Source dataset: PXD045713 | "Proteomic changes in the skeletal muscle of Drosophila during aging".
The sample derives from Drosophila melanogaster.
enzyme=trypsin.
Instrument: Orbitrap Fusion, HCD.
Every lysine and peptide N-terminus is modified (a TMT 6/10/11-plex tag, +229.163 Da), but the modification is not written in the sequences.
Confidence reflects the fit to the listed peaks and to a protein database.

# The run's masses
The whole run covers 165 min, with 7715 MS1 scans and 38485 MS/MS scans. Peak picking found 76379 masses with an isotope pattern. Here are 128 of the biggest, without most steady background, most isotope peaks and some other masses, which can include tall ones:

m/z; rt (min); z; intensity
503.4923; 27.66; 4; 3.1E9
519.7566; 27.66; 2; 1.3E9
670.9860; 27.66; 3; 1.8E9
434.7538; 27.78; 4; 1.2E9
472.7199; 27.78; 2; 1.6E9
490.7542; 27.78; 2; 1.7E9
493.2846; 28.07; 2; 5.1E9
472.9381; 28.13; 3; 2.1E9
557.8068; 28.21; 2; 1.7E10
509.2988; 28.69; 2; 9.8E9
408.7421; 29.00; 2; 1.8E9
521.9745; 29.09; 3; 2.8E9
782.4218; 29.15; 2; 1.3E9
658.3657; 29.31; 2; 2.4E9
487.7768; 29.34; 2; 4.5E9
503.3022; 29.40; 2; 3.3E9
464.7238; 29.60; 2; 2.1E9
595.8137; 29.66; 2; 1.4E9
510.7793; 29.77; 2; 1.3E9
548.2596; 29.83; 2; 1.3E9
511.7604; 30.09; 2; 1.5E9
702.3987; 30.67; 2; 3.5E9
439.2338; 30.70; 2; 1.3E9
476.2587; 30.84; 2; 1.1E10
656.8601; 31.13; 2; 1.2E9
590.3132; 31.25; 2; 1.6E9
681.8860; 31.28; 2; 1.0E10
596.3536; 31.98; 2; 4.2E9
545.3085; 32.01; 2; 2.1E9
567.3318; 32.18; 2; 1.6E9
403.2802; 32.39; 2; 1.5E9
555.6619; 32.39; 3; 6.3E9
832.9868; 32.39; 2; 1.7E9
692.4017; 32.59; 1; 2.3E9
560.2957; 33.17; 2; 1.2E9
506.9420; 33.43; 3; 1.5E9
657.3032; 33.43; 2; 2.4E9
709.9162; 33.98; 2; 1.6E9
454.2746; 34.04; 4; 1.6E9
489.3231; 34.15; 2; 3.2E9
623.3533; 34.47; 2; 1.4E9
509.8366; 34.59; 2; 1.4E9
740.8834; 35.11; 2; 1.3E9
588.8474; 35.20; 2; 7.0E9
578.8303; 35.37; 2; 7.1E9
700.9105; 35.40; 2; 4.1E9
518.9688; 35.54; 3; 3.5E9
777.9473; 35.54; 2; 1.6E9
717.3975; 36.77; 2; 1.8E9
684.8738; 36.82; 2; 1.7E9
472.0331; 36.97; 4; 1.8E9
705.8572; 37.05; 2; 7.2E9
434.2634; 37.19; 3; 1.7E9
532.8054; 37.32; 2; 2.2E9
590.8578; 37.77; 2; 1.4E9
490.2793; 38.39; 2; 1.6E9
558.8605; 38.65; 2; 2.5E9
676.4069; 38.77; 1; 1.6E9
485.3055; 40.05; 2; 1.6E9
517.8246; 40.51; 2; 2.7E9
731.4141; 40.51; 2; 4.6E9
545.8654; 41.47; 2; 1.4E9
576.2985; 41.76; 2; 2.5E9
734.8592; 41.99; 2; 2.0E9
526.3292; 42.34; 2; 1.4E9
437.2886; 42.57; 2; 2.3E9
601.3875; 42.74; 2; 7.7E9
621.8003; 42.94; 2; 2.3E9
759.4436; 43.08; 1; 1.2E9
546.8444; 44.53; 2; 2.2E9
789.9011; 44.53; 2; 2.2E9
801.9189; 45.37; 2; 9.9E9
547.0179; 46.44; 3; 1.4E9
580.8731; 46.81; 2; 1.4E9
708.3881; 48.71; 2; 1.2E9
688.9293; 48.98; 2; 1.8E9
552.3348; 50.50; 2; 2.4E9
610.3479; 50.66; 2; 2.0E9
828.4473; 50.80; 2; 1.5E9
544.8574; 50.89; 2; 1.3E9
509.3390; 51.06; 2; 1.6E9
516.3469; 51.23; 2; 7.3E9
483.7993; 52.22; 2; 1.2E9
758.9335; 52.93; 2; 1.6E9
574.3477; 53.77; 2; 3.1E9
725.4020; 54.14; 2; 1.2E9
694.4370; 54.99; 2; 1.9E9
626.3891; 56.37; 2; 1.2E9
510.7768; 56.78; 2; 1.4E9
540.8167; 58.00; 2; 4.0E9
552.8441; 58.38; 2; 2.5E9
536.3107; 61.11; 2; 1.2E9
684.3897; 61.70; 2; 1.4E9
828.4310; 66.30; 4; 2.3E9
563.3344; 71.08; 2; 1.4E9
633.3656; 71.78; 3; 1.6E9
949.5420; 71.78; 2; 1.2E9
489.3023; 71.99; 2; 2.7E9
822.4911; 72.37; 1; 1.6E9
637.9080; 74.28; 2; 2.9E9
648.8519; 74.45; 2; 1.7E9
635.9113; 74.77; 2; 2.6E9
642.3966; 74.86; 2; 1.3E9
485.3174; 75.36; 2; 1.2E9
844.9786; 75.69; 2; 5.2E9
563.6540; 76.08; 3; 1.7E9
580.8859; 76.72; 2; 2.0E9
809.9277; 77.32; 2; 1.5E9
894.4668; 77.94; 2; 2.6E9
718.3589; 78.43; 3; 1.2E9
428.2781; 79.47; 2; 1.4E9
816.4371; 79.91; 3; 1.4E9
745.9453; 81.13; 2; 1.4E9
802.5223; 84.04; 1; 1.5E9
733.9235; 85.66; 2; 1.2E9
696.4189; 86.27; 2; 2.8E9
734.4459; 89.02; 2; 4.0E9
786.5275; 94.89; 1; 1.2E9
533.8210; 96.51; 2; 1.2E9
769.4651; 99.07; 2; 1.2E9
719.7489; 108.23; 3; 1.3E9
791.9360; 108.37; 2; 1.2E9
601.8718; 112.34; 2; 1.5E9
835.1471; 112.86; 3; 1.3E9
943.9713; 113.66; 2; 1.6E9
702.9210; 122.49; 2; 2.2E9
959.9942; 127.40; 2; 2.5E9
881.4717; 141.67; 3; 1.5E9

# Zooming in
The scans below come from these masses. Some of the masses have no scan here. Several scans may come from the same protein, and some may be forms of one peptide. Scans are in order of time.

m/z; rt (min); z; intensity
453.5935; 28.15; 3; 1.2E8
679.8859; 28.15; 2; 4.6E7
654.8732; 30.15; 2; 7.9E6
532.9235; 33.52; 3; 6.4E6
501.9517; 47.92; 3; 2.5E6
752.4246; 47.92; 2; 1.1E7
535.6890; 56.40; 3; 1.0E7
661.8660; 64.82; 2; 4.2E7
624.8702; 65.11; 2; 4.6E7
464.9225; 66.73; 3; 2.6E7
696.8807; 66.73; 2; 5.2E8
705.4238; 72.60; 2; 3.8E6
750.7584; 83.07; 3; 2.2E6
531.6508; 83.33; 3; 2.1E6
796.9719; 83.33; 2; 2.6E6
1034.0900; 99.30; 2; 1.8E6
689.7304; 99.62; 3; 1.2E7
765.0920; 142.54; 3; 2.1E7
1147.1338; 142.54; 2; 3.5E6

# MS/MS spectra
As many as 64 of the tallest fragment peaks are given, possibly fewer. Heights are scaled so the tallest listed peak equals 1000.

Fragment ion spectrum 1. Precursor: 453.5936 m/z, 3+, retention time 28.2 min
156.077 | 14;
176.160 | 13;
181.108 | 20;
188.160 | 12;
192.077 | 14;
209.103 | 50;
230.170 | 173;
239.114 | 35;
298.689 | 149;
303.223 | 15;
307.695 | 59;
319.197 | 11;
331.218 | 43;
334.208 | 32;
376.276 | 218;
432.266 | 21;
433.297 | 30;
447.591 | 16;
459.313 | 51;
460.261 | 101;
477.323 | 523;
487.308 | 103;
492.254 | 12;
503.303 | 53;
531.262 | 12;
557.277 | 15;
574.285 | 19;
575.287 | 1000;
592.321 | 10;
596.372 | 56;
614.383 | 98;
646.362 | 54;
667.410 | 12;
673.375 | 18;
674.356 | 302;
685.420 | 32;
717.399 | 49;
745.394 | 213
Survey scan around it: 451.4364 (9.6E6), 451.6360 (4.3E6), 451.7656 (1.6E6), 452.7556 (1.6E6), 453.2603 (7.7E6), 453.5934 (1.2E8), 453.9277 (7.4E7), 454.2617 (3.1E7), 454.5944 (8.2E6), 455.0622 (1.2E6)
Candidate: TEDVAHTK [very high, 99%]
Peak assignments:
int. AH-CO 181.11
int. AH 209.10
whole tag 230.17
int. HT 239.11
y3-H2O^2 298.69
a1 303.22
y3^2 307.70
b1 331.22
y4-H2O^2 334.21
y1 376.28
a2 432.27
p-H2O^3 447.59
y2-H2O 459.31
b2 460.26
y2 477.32
b7^2 492.25
b3-H2O 557.28
b3 575.29
y3-H2O 596.37
y3 614.38
a4 646.36
y4-H2O 667.41
b4 674.36
y4 685.42
a5 717.40
b5 745.39

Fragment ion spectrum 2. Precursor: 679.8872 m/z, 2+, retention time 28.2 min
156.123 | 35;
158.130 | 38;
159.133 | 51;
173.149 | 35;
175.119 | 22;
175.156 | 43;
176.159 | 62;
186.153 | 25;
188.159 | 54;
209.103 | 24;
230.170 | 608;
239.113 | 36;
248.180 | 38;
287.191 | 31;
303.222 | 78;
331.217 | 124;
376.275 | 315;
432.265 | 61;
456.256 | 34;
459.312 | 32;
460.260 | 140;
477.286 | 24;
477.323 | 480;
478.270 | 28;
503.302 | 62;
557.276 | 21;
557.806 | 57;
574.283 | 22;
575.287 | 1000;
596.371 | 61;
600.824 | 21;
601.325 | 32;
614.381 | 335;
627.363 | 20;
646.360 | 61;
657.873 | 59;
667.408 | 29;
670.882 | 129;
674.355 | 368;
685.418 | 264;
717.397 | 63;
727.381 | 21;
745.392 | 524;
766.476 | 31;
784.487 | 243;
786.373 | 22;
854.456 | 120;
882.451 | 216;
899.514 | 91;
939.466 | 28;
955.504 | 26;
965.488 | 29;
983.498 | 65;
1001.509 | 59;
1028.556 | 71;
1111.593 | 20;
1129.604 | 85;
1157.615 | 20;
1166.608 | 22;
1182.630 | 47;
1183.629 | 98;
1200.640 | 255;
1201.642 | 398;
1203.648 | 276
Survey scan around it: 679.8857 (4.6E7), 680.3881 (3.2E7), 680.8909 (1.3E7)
The same neutral mass as scan 1, at another charge and at about the same time. Recurring here: scan 1's b2, b3, b4, b5, y1, y2, y3 and y4.
Candidate: TEDVAHTK [very high, 99%]
Peak assignments:
int. AH 209.10
whole tag 230.17
int. HT 239.11
a1 303.22
b1 331.22
y1 376.28
a2 432.27
y2-H2O 459.31
b2 460.26
y2 477.32
b3-H2O 557.28
b3 575.29
y3-H2O 596.37
y3 614.38
a4 646.36
y4-H2O 667.41
p-H2O^2 670.88
b4 674.36
y4 685.42
a5 717.40
b5-H2O 727.38
b5 745.39
y5-H2O 766.48
y5 784.49
a6 854.46
b6 882.45
y6 899.51
a7 955.50
b7-H2O 965.49
b7 983.50
y7 1028.56

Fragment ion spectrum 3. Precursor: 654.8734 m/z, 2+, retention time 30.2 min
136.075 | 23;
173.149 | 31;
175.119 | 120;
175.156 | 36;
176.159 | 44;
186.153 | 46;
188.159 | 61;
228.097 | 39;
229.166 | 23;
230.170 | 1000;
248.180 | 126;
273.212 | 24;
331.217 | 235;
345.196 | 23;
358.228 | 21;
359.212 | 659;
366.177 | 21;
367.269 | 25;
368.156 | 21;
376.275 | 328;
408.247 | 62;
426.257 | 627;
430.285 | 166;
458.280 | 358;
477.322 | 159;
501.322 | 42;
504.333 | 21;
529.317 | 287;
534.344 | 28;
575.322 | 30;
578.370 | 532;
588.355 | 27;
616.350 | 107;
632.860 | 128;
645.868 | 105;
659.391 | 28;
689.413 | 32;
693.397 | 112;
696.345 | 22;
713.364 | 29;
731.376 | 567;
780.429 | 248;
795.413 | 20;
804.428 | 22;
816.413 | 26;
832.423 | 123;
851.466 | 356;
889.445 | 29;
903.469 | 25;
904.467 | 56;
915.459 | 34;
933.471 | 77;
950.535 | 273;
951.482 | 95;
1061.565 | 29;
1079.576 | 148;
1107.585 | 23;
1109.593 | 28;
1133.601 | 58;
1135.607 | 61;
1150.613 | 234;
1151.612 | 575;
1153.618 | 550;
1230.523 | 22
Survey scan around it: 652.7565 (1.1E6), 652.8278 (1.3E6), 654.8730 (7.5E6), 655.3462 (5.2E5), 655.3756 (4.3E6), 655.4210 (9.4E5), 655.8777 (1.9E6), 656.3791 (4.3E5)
Candidate: EVASDTTK [very high, 99%]
Peak assignments:
whole tag 230.17
a1 331.22
b1 359.21
y1 376.28
a2 430.29
b2 458.28
y2 477.32
a3 501.32
b3 529.32
y3 578.37
a4 588.36
b4 616.35
p-H2O^2 645.87
y4 693.40
b5-H2O 713.36
b5 731.38
y5 780.43
a6 804.43
b6 832.42
y6 851.47
b7-H2O 915.46
b7 933.47
y7 950.54

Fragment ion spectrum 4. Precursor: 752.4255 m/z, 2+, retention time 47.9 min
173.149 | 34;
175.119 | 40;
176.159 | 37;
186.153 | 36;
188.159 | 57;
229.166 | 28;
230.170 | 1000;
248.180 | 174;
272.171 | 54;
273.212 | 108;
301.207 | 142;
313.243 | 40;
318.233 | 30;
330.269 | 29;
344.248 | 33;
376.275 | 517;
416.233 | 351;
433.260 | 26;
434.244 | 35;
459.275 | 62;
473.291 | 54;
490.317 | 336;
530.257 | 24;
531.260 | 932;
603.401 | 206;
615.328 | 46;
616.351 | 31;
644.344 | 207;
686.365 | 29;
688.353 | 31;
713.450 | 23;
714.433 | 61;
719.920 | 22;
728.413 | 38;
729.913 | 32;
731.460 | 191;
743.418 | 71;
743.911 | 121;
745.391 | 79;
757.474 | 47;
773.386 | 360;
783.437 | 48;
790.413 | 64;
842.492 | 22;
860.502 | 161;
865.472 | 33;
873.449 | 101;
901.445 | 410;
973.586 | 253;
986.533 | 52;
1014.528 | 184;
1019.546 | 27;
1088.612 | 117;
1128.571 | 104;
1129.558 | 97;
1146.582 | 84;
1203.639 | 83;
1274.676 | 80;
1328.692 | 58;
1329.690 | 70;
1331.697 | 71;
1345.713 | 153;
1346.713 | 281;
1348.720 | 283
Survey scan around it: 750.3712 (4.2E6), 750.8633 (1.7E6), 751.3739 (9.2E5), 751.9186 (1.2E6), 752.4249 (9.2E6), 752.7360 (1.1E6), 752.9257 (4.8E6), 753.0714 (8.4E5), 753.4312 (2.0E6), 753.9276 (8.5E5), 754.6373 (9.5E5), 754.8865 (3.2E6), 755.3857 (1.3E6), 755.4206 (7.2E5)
Candidate: ADDIEQLNK [very high, 99%]
Peak assignments:
whole tag 230.17
a1 273.21
b1 301.21
y1 376.28
b2 416.23
y2-NH3 473.29
y2 490.32
b3 531.26
y3 603.40
a4 616.35
b4 644.34
y4-H2O 713.45
y4-NH3 714.43
y4 731.46
p-H2O^2 743.42
p-NH3^2 743.91
a5 745.39
b5 773.39
y5-H2O 842.49
y5 860.50
a6 873.45
b6 901.45
y6 973.59
a7 986.53
b7 1014.53
y7 1088.61
b8 1128.57
y8 1203.64

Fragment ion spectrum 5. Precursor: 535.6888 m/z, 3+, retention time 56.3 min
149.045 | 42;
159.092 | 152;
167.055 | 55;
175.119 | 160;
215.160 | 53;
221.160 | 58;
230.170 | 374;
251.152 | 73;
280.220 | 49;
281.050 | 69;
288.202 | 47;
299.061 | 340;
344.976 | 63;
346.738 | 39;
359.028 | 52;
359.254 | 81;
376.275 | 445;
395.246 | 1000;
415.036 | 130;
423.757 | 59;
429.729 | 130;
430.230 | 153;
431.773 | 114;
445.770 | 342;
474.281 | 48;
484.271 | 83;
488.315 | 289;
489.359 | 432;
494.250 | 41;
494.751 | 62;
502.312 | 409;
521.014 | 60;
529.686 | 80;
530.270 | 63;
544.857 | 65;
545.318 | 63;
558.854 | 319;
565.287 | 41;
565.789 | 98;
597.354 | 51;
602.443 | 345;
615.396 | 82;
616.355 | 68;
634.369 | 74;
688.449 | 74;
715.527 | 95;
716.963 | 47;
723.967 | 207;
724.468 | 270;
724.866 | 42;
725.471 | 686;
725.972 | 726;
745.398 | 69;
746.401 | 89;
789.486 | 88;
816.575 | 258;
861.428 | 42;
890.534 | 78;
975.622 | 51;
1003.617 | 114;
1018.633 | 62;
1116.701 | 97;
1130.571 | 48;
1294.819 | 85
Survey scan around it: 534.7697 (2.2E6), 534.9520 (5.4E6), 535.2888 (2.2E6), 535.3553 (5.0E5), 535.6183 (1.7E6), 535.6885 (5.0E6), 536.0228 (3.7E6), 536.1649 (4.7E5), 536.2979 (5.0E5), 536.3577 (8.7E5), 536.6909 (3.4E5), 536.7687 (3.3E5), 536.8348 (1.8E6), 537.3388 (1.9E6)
Candidate: KSDTIIIK [very high, 99%]
Peak assignments:
whole tag 230.17
y1 376.28
b3^2 395.25
b4^2 445.77
y2 489.36
b5^2 502.31
p-H2O^3 529.69
b6^2 558.85
y3 602.44
b7^2 615.40
y4 715.53
b3 789.49
y5 816.58
b4 890.53
a5 975.62
b5 1003.62
y7 1018.63
b6 1116.70

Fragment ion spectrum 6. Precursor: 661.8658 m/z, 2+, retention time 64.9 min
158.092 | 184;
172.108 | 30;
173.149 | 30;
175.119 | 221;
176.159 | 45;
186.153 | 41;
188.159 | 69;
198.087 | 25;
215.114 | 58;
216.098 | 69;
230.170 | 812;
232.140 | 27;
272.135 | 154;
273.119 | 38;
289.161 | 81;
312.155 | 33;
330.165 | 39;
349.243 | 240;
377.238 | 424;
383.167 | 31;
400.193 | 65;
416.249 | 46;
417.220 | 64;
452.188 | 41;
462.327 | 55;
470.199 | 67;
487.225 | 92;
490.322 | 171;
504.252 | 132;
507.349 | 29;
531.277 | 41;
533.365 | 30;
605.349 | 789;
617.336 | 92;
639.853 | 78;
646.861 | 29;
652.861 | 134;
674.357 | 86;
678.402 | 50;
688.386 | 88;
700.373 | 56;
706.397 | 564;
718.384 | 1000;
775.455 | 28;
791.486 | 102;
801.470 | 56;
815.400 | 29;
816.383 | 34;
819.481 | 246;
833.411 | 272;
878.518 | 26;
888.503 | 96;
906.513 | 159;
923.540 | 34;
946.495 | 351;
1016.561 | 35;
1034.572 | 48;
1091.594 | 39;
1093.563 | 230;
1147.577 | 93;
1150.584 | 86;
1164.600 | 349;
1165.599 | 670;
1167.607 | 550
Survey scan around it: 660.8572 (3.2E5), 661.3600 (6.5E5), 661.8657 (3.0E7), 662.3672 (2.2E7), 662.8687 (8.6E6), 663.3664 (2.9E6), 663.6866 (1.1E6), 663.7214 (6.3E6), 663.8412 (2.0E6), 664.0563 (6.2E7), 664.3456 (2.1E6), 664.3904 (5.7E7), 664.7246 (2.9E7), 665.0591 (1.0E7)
Candidate: FLDTISQGGR [very high, 99%]
Peak assignments:
y1-NH3 158.09
y1 175.12
int. SQ-H2O 198.09
y2-NH3 215.11
int. SQ 216.10
whole tag 230.17
y2 232.14
y3-NH3 272.14
int. SQG 273.12
y3 289.16
int. LDT-H2O 312.16
int. LDT 330.17
a1 349.24
b1 377.24
y4-NH3 400.19
y4 417.22
a2 462.33
y5-NH3 487.23
b2 490.32
y5 504.25
b3 605.35
y6 617.34
p-H2O^2 652.86
a4 678.40
b4-H2O 688.39
y7-H2O 700.37
b4 706.40
y7 718.38
a5 791.49
b5-H2O 801.47
y8-H2O 815.40
y8-NH3 816.38
b5 819.48
y8 833.41
a6 878.52
b6-H2O 888.50
b6 906.51
y9 946.50
b7-H2O 1016.56
b7 1034.57
b8 1091.59

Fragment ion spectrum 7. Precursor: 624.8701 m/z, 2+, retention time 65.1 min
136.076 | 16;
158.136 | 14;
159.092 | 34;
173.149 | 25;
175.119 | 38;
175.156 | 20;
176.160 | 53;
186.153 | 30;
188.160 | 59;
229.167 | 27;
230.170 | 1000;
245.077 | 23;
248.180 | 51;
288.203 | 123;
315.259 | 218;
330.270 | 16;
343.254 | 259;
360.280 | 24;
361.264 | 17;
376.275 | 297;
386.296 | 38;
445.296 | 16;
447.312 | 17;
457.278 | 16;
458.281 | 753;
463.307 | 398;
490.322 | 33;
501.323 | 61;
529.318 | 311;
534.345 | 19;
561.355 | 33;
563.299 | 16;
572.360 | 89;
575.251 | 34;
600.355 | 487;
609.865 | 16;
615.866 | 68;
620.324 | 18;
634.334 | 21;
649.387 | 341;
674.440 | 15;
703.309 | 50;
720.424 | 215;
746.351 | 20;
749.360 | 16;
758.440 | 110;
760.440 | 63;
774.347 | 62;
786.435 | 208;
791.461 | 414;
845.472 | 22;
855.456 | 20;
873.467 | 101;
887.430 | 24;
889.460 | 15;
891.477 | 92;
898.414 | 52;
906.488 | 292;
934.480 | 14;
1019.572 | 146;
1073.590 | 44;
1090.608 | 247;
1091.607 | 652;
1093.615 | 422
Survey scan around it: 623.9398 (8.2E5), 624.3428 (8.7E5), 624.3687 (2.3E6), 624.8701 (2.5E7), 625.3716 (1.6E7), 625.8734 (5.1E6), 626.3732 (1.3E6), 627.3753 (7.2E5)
Candidate: LDAAWSK [very high, 99%]
Peak assignments:
imm W 159.09
whole tag 230.17
a1 315.26
b1 343.25
y1 376.28
y2-H2O 445.30
b2 458.28
y2 463.31
a3 501.32
b3 529.32
a4 572.36
b4 600.36
p-H2O^2 615.87
y3 649.39
y4 720.42
a5 758.44
b5 786.44
y5 791.46
a6 845.47
b6-H2O 855.46
b6 873.47
y6-NH3 889.46
y6 906.49

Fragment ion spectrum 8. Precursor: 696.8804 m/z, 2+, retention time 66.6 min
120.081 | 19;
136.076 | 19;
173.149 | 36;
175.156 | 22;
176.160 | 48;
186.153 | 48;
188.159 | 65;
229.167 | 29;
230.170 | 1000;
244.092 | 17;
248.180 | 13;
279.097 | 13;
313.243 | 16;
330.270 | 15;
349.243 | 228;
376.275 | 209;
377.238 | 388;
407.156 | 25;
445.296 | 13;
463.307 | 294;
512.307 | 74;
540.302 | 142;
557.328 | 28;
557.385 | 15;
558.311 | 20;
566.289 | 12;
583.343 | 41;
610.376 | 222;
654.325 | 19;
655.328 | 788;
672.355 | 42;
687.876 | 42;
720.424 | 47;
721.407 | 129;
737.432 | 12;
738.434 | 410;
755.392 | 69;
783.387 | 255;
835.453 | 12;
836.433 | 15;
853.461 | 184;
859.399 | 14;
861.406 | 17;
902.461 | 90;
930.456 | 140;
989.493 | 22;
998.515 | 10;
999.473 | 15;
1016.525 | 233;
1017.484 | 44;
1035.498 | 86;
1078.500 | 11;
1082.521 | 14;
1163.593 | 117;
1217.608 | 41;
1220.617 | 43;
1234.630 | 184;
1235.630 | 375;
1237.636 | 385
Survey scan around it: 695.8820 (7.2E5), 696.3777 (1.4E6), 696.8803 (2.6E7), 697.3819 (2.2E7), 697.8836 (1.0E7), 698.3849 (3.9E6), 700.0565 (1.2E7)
Candidate: FYDQFSK [very high, 99%]
Peak assignments:
imm F 120.08
imm Y 136.08
whole tag 230.17
int. DQ 244.09
int. YD 279.10
a1 349.24
y1 376.28
b1 377.24
int. YDQ 407.16
y2-H2O 445.30
y2 463.31
a2 512.31
b2 540.30
y3 610.38
b3 655.33
p-H2O^2 687.88
y4-H2O 720.42
y4-NH3 721.41
y4 738.43
a4 755.39
b4 783.39
y5-H2O 835.45
y5-NH3 836.43
y5 853.46
a5 902.46
b5 930.46
a6 989.49
y6-H2O 998.52
b6-H2O 999.47
y6 1016.53
b6 1017.48

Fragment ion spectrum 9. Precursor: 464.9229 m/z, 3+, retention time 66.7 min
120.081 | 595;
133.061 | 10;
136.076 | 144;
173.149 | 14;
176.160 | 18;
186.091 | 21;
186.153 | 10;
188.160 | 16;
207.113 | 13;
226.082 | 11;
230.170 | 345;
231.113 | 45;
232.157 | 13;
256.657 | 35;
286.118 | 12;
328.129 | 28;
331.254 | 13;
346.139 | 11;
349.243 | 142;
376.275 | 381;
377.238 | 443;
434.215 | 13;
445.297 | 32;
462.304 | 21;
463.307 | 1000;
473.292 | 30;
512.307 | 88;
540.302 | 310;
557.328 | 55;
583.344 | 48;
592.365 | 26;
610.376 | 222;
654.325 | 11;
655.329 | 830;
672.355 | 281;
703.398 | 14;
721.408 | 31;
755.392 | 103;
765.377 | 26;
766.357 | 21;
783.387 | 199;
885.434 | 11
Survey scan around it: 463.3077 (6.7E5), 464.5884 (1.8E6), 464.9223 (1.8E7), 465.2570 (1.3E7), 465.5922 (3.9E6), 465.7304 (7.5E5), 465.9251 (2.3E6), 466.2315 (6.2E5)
Same neutral mass as scan 8, at another charge and at about the same time. Shared peaks include scan 8's b1, b2, b3, b4, y1, y2 and y3.
Candidate: FYDQFSK [very high, 99%]
Peak assignments:
imm F 120.08
imm Y 136.08
whole tag 230.17
y2^2 232.16
a1 349.24
y1 376.28
b1 377.24
y2-H2O 445.30
y2 463.31
a2 512.31
b2 540.30
y3-H2O 592.37
y3 610.38
b3 655.33
y4-NH3 721.41
a4 755.39
b4-H2O 765.38
b4-NH3 766.36
b4 783.39

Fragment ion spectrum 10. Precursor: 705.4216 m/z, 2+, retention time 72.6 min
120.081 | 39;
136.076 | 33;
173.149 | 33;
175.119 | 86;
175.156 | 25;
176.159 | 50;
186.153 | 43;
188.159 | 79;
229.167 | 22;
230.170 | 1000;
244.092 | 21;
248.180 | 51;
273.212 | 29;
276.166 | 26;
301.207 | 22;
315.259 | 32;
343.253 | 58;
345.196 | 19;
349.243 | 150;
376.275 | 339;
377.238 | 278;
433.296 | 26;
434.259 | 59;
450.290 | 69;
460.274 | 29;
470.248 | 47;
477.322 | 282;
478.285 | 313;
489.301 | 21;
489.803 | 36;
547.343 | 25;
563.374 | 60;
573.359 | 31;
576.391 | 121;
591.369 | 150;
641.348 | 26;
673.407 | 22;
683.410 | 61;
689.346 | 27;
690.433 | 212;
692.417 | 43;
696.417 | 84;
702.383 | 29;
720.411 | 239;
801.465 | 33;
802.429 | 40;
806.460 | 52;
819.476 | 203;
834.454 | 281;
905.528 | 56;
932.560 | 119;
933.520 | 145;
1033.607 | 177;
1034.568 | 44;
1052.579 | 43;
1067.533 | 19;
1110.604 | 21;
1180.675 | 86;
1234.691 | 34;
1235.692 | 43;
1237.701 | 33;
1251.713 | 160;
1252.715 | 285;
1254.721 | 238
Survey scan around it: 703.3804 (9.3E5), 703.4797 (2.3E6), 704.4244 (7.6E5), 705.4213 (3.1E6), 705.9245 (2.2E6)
Candidate: FTIENVTK [very high, 99%]
Peak assignments:
imm F 120.08
whole tag 230.17
int. EN 244.09
a1 349.24
y1 376.28
b1 377.24
a2 450.29
b2-H2O 460.27
y2 477.32
b2 478.29
a3 563.37
b3-H2O 573.36
y3 576.39
b3 591.37
y4-NH3 673.41
y4 690.43
a4 692.42
p-H2O^2 696.42
b4 720.41
y5-H2O 801.47
a5 806.46
y5 819.48
b5 834.45
a6 905.53
y6 932.56
b6 933.52
y7 1033.61
b7 1034.57
Likely interfering peptide: AEQMLHLALR [z=2] - y1 175.12, b4 689.35, b5 802.43, b7 1052.58, y9 1110.60

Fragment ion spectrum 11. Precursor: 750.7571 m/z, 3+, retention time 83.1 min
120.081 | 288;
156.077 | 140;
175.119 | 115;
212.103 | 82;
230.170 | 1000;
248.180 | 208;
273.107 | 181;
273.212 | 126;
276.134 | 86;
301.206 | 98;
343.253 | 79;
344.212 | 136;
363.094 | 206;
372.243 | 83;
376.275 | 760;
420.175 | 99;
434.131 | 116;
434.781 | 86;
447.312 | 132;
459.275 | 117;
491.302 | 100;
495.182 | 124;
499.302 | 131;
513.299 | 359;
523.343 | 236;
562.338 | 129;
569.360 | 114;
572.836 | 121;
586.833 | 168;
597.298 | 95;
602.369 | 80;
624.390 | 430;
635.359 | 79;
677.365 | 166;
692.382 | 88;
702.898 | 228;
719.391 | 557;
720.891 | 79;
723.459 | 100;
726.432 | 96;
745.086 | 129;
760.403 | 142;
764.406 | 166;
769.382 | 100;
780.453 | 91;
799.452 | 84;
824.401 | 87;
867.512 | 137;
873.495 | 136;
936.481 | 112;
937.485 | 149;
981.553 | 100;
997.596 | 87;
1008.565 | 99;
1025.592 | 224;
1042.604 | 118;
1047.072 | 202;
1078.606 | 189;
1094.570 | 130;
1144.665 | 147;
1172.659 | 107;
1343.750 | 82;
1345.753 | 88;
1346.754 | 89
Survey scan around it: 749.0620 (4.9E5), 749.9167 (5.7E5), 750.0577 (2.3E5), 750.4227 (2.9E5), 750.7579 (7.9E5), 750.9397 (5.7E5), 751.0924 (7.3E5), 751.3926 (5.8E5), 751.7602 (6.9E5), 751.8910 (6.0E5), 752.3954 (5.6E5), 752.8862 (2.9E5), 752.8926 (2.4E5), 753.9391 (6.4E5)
Candidate: SLRPNVEFPNGSVTFK [very high, 99%]
Peak assignments:
imm F 120.08
whole tag 230.17
y1 376.28
b7^2 513.30
y2 523.34
b3-NH3 569.36
b8^2 586.83
y3 624.39
b9^2 635.36
b10^2 692.38
b11^2 720.89
y4 723.46
p-NH3^3 745.09
b12^2 764.41
b5-NH3 780.45
y6 867.51
y7 981.55
a7 997.60
b7-NH3 1008.57
b7 1025.59
y8 1078.61
a8 1144.67
b8 1172.66

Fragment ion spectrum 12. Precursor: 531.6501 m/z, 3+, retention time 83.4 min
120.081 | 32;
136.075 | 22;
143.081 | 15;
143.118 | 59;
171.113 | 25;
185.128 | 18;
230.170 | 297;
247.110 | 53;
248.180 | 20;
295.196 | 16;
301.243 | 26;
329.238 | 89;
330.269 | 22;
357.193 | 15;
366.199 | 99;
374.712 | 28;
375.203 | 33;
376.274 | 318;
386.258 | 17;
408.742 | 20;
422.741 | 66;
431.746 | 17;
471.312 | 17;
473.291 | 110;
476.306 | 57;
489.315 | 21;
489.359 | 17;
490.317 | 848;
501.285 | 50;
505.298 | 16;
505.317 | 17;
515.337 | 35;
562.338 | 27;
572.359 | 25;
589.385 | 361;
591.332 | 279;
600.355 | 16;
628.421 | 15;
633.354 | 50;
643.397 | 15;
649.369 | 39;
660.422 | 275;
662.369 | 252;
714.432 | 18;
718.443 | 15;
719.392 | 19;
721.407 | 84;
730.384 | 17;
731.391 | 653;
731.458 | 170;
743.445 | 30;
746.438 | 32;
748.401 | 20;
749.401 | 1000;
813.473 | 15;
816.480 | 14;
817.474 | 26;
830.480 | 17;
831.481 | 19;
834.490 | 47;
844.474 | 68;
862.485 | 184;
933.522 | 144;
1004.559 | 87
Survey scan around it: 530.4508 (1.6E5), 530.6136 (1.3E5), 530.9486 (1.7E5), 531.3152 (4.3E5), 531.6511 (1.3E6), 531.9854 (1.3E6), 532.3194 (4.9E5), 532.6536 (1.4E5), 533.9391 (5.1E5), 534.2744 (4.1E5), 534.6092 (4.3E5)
Candidate: VFDASIAAVNK [very high, 99%]
Peak assignments:
imm F 120.08
int. AA 143.08
int. AV-CO 143.12
int. AV 171.11
int. IA 185.13
whole tag 230.17
y3^2 295.20
a1 301.24
b1 329.24
y1 376.27
y2-NH3 473.29
b2 476.31
y2 490.32
y3-NH3 572.36
y3 589.39
b3 591.33
y4-NH3 643.40
y4 660.42
b4 662.37
y5-NH3 714.43
a5 721.41
b5-H2O 731.39
y5 731.46
b5 749.40
a6 834.49
b6-H2O 844.47
b6 862.49
b7 933.52
b8 1004.56
Likely interfering peptide: TALLDSLSGEK [z=3] - y2 505.32, b3 515.34, y3 562.34, b4 628.42, y4 649.37, b5 743.45, b6 830.48

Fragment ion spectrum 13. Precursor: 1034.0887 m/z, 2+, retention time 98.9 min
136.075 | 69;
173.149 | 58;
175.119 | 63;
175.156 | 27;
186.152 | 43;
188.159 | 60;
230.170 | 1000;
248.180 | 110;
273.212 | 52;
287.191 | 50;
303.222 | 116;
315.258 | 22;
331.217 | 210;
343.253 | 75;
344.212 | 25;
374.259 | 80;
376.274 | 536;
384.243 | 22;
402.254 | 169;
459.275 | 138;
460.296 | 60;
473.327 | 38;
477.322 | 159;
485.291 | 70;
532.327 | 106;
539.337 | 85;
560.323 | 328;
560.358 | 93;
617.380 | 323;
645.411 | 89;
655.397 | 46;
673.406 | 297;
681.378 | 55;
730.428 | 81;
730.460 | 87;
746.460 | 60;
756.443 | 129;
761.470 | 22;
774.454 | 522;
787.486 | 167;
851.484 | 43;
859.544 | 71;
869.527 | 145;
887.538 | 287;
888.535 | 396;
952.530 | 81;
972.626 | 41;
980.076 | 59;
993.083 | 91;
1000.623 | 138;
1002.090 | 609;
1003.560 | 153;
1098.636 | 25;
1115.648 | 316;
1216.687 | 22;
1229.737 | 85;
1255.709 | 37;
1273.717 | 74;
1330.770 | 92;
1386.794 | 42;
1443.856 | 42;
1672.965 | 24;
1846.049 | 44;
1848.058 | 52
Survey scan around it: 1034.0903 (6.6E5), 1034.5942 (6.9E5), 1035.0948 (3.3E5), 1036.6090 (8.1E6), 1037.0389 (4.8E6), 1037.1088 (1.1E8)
Candidate: TAGTLTIIDTGIGM[+15.9949]TK [very high, 99%]
Peak assignments:
whole tag 230.17
a1 303.22
b1 331.22
a2 374.26
y1 376.27
b2-H2O 384.24
b2 402.25
b3 459.28
y2-NH3 460.30
y2 477.32
a4 532.33
b4 560.32
y3-CH4SO 560.36
y4-CH4SO 617.38
a5 645.41
b5-H2O 655.40
b5 673.41
y4 681.38
y5-CH4SO 730.46
a6 746.46
b6-H2O 756.44
b6 774.45
y6-CH4SO 787.49
y6 851.48
a7 859.54
b7-H2O 869.53
b7 887.54
y7-CH4SO 888.54
y7 952.53
a8 972.63
b8 1000.62
p-CH4SO^2 1002.09
y8-CH4SO 1003.56
b9 1115.65
b10 1216.69
b11-H2O 1255.71
b11 1273.72
y11-CH4SO 1330.77
b12 1386.79
y12-CH4SO 1443.86
y15-CH4SO 1672.97

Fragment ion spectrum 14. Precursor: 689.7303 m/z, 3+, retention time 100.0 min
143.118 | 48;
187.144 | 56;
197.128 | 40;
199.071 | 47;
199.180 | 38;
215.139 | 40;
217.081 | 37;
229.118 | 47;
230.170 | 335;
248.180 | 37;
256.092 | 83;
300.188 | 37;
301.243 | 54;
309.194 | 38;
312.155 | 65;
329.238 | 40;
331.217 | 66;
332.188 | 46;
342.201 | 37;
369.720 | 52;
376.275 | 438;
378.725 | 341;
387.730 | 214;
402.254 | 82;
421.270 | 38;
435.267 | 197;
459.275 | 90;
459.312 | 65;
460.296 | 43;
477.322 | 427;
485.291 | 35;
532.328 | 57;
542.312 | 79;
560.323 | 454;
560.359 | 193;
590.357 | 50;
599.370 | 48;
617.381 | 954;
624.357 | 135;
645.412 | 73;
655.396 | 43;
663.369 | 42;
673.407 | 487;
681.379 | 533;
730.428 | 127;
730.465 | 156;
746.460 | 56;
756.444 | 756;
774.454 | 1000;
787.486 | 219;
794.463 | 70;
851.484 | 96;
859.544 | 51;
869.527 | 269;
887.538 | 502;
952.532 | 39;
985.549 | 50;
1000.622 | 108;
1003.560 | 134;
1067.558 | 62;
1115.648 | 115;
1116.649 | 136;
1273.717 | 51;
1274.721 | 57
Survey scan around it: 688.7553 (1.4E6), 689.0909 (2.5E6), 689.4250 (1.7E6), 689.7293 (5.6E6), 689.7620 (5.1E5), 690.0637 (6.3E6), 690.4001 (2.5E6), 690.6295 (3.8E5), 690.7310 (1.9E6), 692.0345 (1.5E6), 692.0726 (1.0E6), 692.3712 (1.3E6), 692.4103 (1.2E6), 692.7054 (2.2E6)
The same neutral mass as scan 13, at another charge. Shared peaks include that scan's b8, b9, b11, y1, y2, y4, y6 and y7.
Candidate: TAGTLTIIDTGIGM[+15.9949]TK [very high, 99%]
Peak assignments:
int. TL-CO 187.14
int. TL-H2O 197.13
int. DT-H2O 199.07
int. TL 215.14
int. DT 217.08
int. ID 229.12
whole tag 230.17
b1 331.22
y4-H2O^2 332.19
int. IID 342.20
y1 376.28
b2 402.25
b3 459.28
y2-H2O 459.31
y2-NH3 460.30
y2 477.32
a4 532.33
b4-H2O 542.31
b4 560.32
y3-CH4SO 560.36
y4-CH4SO 617.38
y3 624.36
a5 645.41
b5-H2O 655.40
y4-H2O 663.37
b5 673.41
y4 681.38
y5-CH4SO 730.47
a6 746.46
b6-H2O 756.44
b6 774.45
y6-CH4SO 787.49
y5 794.46
y6 851.48
a7 859.54
b7-H2O 869.53
b7 887.54
y7 952.53
b8 1000.62
y8-CH4SO 1003.56
y8 1067.56
b9 1115.65
y9-CH4SO 1116.65
b11 1273.72
b11 iso1 1274.72

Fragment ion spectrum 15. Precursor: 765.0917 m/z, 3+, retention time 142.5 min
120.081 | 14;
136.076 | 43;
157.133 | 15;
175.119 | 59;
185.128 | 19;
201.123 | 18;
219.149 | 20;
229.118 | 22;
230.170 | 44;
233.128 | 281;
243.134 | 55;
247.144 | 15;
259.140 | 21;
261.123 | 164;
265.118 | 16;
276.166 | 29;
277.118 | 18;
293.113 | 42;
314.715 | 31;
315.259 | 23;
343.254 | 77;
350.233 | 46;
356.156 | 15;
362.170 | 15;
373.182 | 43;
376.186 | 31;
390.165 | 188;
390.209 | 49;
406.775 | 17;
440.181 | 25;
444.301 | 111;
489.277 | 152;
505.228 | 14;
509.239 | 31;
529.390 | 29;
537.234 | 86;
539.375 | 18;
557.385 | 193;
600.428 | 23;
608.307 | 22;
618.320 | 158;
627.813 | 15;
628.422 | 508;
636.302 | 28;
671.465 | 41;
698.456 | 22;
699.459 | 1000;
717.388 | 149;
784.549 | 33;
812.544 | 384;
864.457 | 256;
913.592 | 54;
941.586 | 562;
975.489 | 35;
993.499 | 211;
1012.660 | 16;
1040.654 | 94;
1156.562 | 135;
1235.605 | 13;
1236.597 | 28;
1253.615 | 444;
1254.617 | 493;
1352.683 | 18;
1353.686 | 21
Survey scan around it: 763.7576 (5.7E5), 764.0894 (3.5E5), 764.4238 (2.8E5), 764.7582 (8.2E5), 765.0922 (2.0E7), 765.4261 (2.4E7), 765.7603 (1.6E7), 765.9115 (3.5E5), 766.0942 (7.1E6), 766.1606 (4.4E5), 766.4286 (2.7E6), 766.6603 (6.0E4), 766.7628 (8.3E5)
Candidate: LTLAALEVPYEFVEVNTR [very high, 99%]
Peak assignments:
imm F 120.08
imm Y 136.08
int. LA-CO 157.13
y1 175.12
int. LA 185.13
int. EV-CO 201.12
int. FV-CO 219.15
int. EV 229.12
whole tag 230.17
int. PY-CO 233.13
int. LE 243.13
int. FV 247.14
y2-NH3 259.14
int. PY 261.12
int. YE-CO 265.12
y2 276.17
int. EF 277.12
int. YE 293.11
a1 315.26
b1 343.25
y3-NH3 373.18
int. EFV 376.19
int. PYE 390.17
y3 390.21
int. YEF 440.18
b2 444.30
y4 489.28
int. EFVE 505.23
a3 529.39
int. PYEF 537.23
b3-H2O 539.38
b3 557.39
a4 600.43
y5 618.32
b4 628.42
int. PYEFV 636.30
a5 671.47
b5 699.46
y6 717.39
a6 784.55
b6 812.54
y7 864.46
a7 913.59
b7 941.59
y8-H2O 975.49
y8 993.50
a8 1012.66
b8 1040.65
y9 1156.56
y10-H2O 1235.61
y10-NH3 1236.60
y10 1253.62
y10 iso1 1254.62
y11 1352.68
y11 iso1 1353.69

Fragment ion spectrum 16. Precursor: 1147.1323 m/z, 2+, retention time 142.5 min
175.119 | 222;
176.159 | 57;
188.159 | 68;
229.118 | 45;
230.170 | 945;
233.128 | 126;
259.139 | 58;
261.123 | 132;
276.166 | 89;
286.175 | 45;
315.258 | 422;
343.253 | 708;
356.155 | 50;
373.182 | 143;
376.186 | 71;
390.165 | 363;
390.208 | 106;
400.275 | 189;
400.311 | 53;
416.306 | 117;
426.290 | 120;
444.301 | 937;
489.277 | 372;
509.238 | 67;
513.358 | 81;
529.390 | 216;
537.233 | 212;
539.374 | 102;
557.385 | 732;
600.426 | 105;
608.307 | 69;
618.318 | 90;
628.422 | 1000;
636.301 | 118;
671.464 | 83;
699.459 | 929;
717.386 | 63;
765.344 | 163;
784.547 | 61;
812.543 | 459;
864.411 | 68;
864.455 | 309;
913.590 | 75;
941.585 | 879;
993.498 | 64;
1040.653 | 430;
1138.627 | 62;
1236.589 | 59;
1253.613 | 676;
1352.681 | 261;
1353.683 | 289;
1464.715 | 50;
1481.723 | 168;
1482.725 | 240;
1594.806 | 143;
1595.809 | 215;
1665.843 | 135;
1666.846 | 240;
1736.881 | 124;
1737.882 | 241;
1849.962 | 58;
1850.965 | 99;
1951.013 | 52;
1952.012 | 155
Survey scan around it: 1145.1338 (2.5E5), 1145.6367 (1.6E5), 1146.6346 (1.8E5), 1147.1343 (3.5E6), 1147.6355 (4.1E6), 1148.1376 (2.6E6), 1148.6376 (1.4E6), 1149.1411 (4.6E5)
Same neutral mass as scan 15, at another charge and at about the same time. The peaks in common include that scan's y3, y4, y5, y6, y7, y8, y10 and y11.
Candidate: LTLAALEVPYEFVEVNTR [very high, 99%]
Peak assignments:
y1 175.12
int. EV 229.12
whole tag 230.17
int. PY-CO 233.13
y2-NH3 259.14
int. PY 261.12
y2 276.17
int. TLA 286.18
a1 315.26
b1 343.25
y3-NH3 373.18
int. EFV 376.19
int. PYE 390.17
y3 390.21
a2 416.31
b2-H2O 426.29
b2 444.30
y4 489.28
a3 529.39
int. PYEF 537.23
b3-H2O 539.37
b3 557.39
a4 600.43
y5 618.32
b4 628.42
int. PYEFV 636.30
a5 671.46
b5 699.46
y6 717.39
int. PYEFVE 765.34
a6 784.55
b6 812.54
y7 864.46
a7 913.59
b7 941.59
y8 993.50
b8 1040.65
p-NH3^2 1138.63
y10-NH3 1236.59
y10 1253.61
y11 1352.68
y11 iso1 1353.68
y12 1481.72
y12 iso1 1482.73
y13 1594.81
y13 iso1 1595.81
y14 1665.84
y14 iso1 1666.85
y15 1736.88
y15 iso1 1737.88
y16 1849.96
y16 iso1 1850.97
y17 1951.01

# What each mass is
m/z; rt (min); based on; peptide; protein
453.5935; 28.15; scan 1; TEDVAHTK; Idh3g
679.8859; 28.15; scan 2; TEDVAHTK; Idh3g
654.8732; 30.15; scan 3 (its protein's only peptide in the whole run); EVASDTTK; Ance (rests on one peptide)
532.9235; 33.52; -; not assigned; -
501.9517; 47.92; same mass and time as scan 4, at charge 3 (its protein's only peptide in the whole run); ADDIEQLNK; GEO13330p1 (Q2MGK7) (rests on one peptide)
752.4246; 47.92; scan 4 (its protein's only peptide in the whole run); ADDIEQLNK; GEO13330p1 (Q2MGK7) (rests on one peptide)
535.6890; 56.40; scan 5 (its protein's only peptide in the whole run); KSDTIIIK; rump (rests on one peptide)
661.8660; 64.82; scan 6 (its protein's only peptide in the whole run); FLDTISQGGR; Uba5 (rests on one peptide)
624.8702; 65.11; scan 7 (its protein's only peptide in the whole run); LDAAWSK; Pyridoxal phosphate homeostasis protein (Q9VA97) (rests on one peptide)
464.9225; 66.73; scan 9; FYDQFSK; Hsp83
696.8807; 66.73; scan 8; FYDQFSK; Hsp83
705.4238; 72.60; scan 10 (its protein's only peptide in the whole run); FTIENVTK; l(1)G0004 (rests on one peptide)
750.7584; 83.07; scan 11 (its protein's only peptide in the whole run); SLRPNVEFPNGSVTFK; Nph (rests on one peptide)
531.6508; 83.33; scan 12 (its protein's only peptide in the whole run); VFDASIAAVNK; CG17633 (rests on one peptide)
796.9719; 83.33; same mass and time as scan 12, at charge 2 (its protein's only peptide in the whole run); VFDASIAAVNK; CG17633 (rests on one peptide)
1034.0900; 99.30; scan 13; TAGTLTIIDTGIGM[+15.9949]TK; Hsp83
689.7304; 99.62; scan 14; TAGTLTIIDTGIGM[+15.9949]TK; Hsp83
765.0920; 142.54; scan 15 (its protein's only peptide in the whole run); LTLAALEVPYEFVEVNTR; GstE7 (rests on one peptide)
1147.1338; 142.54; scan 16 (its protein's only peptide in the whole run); LTLAALEVPYEFVEVNTR; GstE7 (rests on one peptide)

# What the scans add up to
- Scans 8, 9, 13 and 14: 2 peptides of Heat shock protein 83 (Hsp83, P02828). These scans cover residues 73-88 and 422-428 of its 717 residues.